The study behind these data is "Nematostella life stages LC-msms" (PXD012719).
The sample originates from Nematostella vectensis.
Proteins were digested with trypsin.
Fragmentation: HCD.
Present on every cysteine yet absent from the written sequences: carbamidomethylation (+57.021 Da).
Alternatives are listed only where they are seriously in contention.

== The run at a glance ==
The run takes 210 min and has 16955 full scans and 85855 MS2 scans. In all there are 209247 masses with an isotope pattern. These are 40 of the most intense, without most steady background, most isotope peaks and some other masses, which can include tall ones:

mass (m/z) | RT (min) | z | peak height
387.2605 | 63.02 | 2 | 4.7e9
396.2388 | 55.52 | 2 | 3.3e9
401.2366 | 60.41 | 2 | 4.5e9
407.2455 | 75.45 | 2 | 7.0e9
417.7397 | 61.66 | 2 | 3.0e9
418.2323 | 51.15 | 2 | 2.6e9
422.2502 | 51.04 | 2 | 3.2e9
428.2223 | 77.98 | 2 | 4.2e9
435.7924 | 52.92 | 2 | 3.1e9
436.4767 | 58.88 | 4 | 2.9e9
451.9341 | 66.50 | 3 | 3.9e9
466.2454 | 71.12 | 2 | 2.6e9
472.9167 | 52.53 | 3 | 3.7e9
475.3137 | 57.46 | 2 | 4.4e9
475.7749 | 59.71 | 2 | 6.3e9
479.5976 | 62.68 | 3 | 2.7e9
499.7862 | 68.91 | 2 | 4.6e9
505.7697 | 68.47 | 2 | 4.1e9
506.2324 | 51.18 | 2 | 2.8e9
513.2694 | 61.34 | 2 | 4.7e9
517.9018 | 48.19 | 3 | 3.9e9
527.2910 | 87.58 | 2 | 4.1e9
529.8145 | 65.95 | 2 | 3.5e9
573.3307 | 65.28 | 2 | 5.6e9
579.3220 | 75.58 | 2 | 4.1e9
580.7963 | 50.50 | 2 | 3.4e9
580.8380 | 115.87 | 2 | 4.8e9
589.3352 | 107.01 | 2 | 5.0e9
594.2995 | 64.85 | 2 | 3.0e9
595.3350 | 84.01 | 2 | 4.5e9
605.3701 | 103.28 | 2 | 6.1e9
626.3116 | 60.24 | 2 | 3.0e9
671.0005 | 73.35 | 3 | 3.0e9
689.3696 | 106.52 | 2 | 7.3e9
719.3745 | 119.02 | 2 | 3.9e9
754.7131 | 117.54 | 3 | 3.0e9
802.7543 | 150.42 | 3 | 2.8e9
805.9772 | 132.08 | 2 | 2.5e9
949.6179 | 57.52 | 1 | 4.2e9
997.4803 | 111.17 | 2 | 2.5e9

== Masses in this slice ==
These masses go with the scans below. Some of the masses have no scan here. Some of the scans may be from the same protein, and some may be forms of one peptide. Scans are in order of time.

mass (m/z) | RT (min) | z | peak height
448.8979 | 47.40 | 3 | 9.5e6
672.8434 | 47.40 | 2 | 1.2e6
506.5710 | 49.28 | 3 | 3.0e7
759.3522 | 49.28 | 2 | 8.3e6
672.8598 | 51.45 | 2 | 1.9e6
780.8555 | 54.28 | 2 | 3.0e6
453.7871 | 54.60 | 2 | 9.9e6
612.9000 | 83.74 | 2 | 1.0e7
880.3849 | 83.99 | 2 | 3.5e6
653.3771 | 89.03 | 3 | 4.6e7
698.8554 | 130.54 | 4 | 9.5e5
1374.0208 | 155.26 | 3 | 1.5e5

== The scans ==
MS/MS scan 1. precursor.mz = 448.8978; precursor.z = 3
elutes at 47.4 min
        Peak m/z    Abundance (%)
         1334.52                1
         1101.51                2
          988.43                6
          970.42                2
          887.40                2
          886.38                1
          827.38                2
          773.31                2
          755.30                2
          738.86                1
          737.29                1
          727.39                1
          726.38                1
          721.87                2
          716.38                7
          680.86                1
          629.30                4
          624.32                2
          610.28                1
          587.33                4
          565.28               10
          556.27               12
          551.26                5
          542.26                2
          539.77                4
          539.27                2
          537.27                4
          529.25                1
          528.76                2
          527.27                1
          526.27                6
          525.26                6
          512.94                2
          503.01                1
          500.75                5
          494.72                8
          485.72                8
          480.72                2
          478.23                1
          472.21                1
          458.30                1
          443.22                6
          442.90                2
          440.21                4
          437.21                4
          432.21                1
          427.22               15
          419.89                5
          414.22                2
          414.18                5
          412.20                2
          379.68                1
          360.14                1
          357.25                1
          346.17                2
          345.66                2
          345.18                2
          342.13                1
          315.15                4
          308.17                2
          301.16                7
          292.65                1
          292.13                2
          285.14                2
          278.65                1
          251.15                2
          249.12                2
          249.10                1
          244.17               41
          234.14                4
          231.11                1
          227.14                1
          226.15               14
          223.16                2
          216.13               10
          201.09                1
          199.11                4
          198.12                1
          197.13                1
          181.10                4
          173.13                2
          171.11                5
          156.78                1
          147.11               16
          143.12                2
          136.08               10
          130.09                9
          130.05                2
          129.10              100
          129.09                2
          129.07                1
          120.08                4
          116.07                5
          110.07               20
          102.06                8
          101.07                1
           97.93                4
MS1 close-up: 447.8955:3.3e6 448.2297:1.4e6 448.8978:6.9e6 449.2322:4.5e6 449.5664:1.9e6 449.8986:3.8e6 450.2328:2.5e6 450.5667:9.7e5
Possible sequences: {"SKEFHEETLPK": "99%"}
From: Glutathione transferase (NEMVEDRAFT_v1g192646, A7SR87)
Explained peaks: 102.06 = imm E; 110.07 = imm H; 120.08 = imm F; 129.10 = y1-H2O; 130.09 = y1-NH3; 147.11 = y1; 198.12 = b2-H2O; 199.11 = b2-NH3; 216.13 = b2; 226.15 = y2-H2O; 227.14 = y2-NH3; 244.17 = y2; 285.14 = internal FH; 315.15 = b5^2+; 342.13 = internal EET-H2O; 345.18 = b3; 357.25 = y3; 360.14 = internal EET; 379.68 = b6^2+; 414.18 = internal EFH; 419.89 = y10^3+; 427.22 = y7^2+; 442.90 = precursor-H2O^3+; 443.22 = precursor-NH3^3+; 458.30 = y4; 485.72 = b8-H2O^2+; 494.72 = b8^2+; 500.75 = y8^2+; 542.26 = b9-H2O^2+; 551.26 = b9^2+; 556.27 = y9-H2O^2+; 565.28 = y9^2+; 587.33 = y5; 629.30 = b5; 716.38 = y6; 887.40 = b7; 970.42 = b8-H2O; 988.43 = b8; 1101.51 = b9

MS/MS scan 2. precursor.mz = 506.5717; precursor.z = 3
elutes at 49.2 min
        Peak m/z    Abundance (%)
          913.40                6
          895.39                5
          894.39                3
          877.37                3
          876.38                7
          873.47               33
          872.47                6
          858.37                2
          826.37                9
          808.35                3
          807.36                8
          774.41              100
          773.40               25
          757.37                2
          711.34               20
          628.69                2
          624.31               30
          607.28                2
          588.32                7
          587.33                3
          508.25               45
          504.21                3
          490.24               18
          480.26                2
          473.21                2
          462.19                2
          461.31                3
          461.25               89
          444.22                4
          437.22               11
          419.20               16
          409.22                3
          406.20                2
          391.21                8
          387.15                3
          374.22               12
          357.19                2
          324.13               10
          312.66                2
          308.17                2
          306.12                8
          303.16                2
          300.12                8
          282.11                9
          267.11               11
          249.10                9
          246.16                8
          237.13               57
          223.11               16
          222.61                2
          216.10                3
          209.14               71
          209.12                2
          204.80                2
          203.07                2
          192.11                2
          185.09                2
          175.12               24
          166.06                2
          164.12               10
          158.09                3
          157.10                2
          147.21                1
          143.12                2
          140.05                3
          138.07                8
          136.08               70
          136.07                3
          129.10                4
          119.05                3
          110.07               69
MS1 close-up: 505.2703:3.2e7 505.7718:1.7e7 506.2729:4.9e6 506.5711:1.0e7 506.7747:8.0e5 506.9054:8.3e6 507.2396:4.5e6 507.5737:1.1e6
Possible sequences: {"EHGLAPSDSYSQAR": "99%"}
From: Glutathione transferase (NEMVEDRAFT_v1g192646, A7SR87)
Explained peaks: 110.07 = imm H; 136.08 = imm Y; 157.10 = internal PS-CO; 158.09 = y1-NH3; 175.12 = y1; 185.09 = internal PS; 203.07 = internal SD; 216.10 = internal SQ; 222.61 = y4-NH3^2+; 246.16 = y2; 249.10 = b2-H2O; 267.11 = b2; 282.11 = internal PSD-H2O; 300.12 = internal PSD; 303.16 = b6^2+; 306.12 = b3-H2O; 308.17 = internal HGL; 312.66 = y5^2+; 324.13 = b3; 357.19 = y3-NH3; 374.22 = y3; 387.15 = internal PSDS; 409.22 = a4; 419.20 = b4-H2O; 437.22 = b4; 444.22 = y4-NH3; 461.25 = y4; 480.26 = a5; 490.24 = b5-H2O; 508.25 = b5; 607.28 = y5-NH3; 624.31 = y5; 711.34 = y6; 807.36 = b8; 808.35 = y7-H2O; 826.37 = y7; 876.38 = b9-H2O; 894.39 = b9; 895.39 = y8-H2O; 913.40 = y8

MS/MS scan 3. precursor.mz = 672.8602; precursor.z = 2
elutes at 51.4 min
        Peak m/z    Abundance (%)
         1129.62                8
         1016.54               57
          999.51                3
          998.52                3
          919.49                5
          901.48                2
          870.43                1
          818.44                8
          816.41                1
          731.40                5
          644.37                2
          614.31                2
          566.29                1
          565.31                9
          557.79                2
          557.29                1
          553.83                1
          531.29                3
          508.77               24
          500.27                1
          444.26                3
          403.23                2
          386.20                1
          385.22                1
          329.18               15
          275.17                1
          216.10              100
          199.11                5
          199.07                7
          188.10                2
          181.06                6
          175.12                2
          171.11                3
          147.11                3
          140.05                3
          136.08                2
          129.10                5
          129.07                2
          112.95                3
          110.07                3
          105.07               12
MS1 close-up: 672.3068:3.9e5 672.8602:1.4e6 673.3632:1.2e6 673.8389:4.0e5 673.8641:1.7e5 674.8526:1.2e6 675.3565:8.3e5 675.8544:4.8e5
Possible sequences: {"SQLPTSSIQQQK": "99%"}
From: Uncharacterized protein (NEMVEDRAFT_v1g238833, A7RJX6)
Explained peaks: 129.10 = y1-H2O; 147.11 = y1; 171.11 = internal PT-CO; 188.10 = a2; 199.07 = b2-NH3; 199.11 = internal PT; 216.10 = b2; 275.17 = y2; 329.18 = b3; 385.22 = y3-H2O; 386.20 = y3-NH3; 403.23 = y3; 508.77 = y9^2+; 531.29 = y4; 565.31 = y10^2+; 614.31 = b6; 644.37 = y5; 731.40 = y6; 818.44 = y7; 901.48 = y8-H2O; 919.49 = y8; 998.52 = y9-H2O; 999.51 = y9-NH3; 1016.54 = y9; 1129.62 = y10

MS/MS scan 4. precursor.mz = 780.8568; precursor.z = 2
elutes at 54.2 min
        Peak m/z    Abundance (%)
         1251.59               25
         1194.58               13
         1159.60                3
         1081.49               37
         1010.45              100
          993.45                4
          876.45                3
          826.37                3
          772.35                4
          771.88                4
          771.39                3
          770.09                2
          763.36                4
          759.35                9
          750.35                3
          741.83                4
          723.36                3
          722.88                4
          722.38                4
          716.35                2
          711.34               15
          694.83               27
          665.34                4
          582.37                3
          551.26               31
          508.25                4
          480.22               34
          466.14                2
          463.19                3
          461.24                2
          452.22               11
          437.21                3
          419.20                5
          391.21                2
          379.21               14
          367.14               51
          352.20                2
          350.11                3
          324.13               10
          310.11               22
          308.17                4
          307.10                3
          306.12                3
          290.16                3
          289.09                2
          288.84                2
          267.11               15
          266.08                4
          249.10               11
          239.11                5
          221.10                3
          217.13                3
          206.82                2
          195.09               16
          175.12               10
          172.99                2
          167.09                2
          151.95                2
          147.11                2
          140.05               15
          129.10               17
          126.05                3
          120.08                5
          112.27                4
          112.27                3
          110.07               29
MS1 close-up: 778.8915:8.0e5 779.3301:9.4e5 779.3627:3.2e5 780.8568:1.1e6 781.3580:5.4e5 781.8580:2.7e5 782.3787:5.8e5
Relative to scan 2, this peptide measures about 43.01 Da heavier. Recurring here: that scan's y1, y4, y6 and y7. Shifted by that mass: scan 2's b2 to 310.11, b3 to 367.14, b4 to 480.22, b5 to 551.26.
Possible sequences: {"(carb)-EHGLAPSDSYSQAR": "90%"}
From: Glutathione transferase (NEMVEDRAFT_v1g192646, A7SR87)
Explained peaks: 110.07 = imm H; 167.09 = internal HG-CO; 175.12 = y1; 195.09 = internal HG; 308.17 = internal HGL; 310.11 = b2; 367.14 = b3; 379.21 = internal HGLA; 452.22 = a4; 461.24 = y4; 480.22 = b4; 551.26 = b5; 694.83 = y13^2+; 711.34 = y6; 826.37 = y7; 1010.45 = y9; 1081.49 = y10; 1194.58 = y11; 1251.59 = y12

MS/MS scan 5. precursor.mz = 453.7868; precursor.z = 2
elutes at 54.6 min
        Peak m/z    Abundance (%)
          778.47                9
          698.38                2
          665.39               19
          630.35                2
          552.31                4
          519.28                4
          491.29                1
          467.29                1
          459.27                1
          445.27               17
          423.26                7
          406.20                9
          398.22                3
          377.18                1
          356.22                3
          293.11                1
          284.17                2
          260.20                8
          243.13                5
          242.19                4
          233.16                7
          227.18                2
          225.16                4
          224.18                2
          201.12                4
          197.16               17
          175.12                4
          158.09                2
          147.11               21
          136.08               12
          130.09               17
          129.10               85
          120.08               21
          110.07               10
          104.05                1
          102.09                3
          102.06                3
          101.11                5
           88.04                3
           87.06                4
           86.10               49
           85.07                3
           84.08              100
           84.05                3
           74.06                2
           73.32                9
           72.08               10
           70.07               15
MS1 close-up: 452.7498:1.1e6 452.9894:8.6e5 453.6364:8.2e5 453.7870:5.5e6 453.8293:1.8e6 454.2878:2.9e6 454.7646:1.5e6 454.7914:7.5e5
Possible sequences: {"KILEYLK": "99%"}
From: Glutathione transferase (NEMVEDRAFT_v1g192646, A7SR87)
Explained peaks: 84.05 = imm E-H2O; 84.08 = imm K-NH3; 86.10 = imm L/I; 101.11 = a1; 102.06 = imm E; 129.10 = y1-H2O; 130.09 = y1-NH3; 136.08 = imm Y; 147.11 = y1; 224.18 = b2-H2O; 225.16 = b2-NH3; 242.19 = b2; 260.20 = y2; 356.22 = internal ILE; 406.20 = internal LEY; 423.26 = y3; 445.27 = precursor-NH3^2+; 467.29 = b4-NH3; 519.28 = internal ILEY; 552.31 = y4; 630.35 = b5-NH3; 665.39 = y5; 778.47 = y6

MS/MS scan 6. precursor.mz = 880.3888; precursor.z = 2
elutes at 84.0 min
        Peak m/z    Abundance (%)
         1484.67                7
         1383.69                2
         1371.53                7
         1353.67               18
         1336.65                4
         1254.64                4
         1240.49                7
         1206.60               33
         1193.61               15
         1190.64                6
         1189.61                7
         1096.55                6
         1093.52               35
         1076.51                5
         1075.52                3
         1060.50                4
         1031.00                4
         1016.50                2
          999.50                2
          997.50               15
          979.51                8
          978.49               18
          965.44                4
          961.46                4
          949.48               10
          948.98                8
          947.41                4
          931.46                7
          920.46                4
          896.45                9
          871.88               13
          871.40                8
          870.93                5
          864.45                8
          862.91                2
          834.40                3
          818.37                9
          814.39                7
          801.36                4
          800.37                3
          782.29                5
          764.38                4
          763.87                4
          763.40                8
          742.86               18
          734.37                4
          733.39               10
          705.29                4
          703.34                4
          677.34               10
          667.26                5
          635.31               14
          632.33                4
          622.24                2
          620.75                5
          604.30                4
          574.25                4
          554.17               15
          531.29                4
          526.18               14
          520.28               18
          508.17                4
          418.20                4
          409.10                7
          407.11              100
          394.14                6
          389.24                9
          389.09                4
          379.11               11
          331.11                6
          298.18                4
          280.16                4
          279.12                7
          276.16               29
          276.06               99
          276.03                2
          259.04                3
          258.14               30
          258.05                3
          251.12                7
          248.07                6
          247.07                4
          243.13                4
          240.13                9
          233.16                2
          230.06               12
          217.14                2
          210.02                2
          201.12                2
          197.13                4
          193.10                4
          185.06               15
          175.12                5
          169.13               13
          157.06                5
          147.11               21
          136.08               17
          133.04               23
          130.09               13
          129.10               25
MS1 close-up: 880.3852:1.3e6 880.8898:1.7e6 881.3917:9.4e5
Possible sequences: {"CDMFLDNTKDMIEK": "99%"}
From: Glutathione transferase (NEMVEDRAFT_v1g192646, A7SR87)
Explained peaks: 129.10 = y1-H2O; 130.09 = y1-NH3; 133.04 = a1; 147.11 = y1; 243.13 = internal IE; 247.07 = internal DM; 248.07 = a2; 251.12 = internal MF-CO; 258.05 = b2-H2O; 258.14 = y2-H2O; 276.06 = b2; 276.16 = y2; 279.12 = internal MF; 379.11 = a3; 389.09 = b3-H2O; 389.24 = y3; 394.14 = internal DMF; 407.11 = b3; 520.28 = y4; 526.18 = a4; 554.17 = b4; 620.75 = b10^2+; 635.31 = y5; 667.26 = b5; 677.34 = y11^2+; 742.86 = y12^2+; 763.40 = y6; 782.29 = b6; 800.37 = y13^2+; 864.45 = y7; 871.88 = precursor-NH3^2+; 961.46 = y8-NH3; 978.49 = y8; 1093.52 = y9; 1206.60 = y10; 1240.49 = b10; 1336.65 = y11-NH3; 1353.67 = y11; 1371.53 = b11

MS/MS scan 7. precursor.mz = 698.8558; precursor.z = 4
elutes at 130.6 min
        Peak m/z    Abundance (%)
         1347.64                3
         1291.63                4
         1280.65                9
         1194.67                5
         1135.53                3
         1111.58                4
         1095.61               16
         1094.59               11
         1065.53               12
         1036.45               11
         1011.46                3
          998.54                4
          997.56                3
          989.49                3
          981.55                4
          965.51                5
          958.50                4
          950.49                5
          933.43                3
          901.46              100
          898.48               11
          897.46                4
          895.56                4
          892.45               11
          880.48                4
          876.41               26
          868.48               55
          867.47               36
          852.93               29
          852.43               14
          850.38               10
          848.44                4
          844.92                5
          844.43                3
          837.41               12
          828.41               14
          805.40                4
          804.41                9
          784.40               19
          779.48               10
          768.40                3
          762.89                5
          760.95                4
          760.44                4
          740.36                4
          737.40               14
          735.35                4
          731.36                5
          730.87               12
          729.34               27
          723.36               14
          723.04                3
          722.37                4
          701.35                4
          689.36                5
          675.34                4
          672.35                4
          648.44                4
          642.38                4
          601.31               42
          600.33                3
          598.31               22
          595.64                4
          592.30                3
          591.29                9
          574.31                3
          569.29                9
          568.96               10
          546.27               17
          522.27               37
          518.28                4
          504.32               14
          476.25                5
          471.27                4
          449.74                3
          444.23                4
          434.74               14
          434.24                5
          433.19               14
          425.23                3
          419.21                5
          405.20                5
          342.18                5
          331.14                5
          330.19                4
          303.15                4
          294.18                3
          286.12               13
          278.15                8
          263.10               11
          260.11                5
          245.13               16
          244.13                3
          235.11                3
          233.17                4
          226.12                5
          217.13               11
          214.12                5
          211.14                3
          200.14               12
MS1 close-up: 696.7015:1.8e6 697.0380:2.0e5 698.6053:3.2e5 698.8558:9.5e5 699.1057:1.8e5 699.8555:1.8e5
Possible sequences: {"IGMAAPGMFLPPFIMNHLDSKPFMK at M+2": "99%"}
From: Sidoreflexin (NEMVEDRAFT_v1g238491, A7RIC2)
Explained peaks: 226.12 = internal APG; 260.11 = internal GMA; 278.15 = y2; 286.12 = internal PGM; 331.14 = internal GMAA; 342.18 = internal PPF; 425.23 = y3; 433.19 = internal PGMF; 444.23 = b5; 522.27 = y4; 546.27 = internal PGMFL; 568.96 = y14^3+; 601.31 = y15^3+; 701.35 = a8; 722.37 = y12-NH3^2+; 729.34 = b8; 730.87 = y12^2+; 737.40 = y6; 740.36 = internal PFIMNH; 804.41 = y13^2+; 852.43 = y7; 852.93 = y14^2+; 876.41 = b9; 892.45 = y15-H2O^2+; 901.46 = y15^2+; 965.51 = y8; 989.49 = b10; 1347.64 = y11

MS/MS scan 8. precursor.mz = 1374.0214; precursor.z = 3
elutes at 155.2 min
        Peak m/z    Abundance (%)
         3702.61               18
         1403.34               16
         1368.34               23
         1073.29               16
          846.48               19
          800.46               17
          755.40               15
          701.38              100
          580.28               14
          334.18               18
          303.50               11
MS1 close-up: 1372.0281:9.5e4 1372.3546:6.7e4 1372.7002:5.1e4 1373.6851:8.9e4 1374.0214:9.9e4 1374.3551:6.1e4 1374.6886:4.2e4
Possible sequences: {"GYLVGDKITYADIDFFCFFNGFINSGKLDVPEQLSK at M+2": "45%", "GYLVGDKITYADIDFFCFFN(deam)GFINSGKLDVPEQLSK at M+1": "10%"}
Deamidation and a 13C precursor both add about 1 Da.
From: Glutathione transferase (NEMVEDRAFT_v1g192646, A7SR87), if the peptide is right
Explained peaks, taking the likeliest candidate: 334.18 = b3; 701.38 = y6; 800.46 = y7; 846.48 = b8

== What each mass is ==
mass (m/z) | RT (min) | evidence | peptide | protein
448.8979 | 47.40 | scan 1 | SKEFHEETLPK | Glutathione transferase (A7SR87)
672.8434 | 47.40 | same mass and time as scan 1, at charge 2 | SKEFHEETLPK | Glutathione transferase (A7SR87)
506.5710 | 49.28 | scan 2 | EHGLAPSDSYSQAR | Glutathione transferase (A7SR87)
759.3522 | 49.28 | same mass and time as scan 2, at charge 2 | EHGLAPSDSYSQAR | Glutathione transferase (A7SR87)
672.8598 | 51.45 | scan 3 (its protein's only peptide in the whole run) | SQLPTSSIQQQK | Uncharacterized protein (A7RJX6) (rests on one peptide)
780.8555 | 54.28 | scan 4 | (carb)-EHGLAPSDSYSQAR | Glutathione transferase (A7SR87)
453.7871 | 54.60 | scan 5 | KILEYLK | Glutathione transferase (A7SR87)
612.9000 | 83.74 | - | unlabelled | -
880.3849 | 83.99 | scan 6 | CDMFLDNTKDMIEK | Glutathione transferase (A7SR87)
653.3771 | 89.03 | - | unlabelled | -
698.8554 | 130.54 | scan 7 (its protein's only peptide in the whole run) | IGMAAPGMFLPPFIMNHLDSKPFMK at M+2 | Sidoreflexin (A7RIC2) (rests on one peptide)
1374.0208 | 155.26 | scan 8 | GYLVGDKITYADIDFFCFFNGFINSGKLDVPEQLSK at M+2 (only a guess) | Glutathione transferase (A7SR87), if the peptide is right

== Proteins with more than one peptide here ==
- Scans 1, 2, 4, 5 and 6: 4 peptides of Glutathione transferase (NEMVEDRAFT_v1g192646, A7SR87). These scans cover residues 78-105, 122-132 and 200-206 of its 217 residues. Scan 8 may belong here too.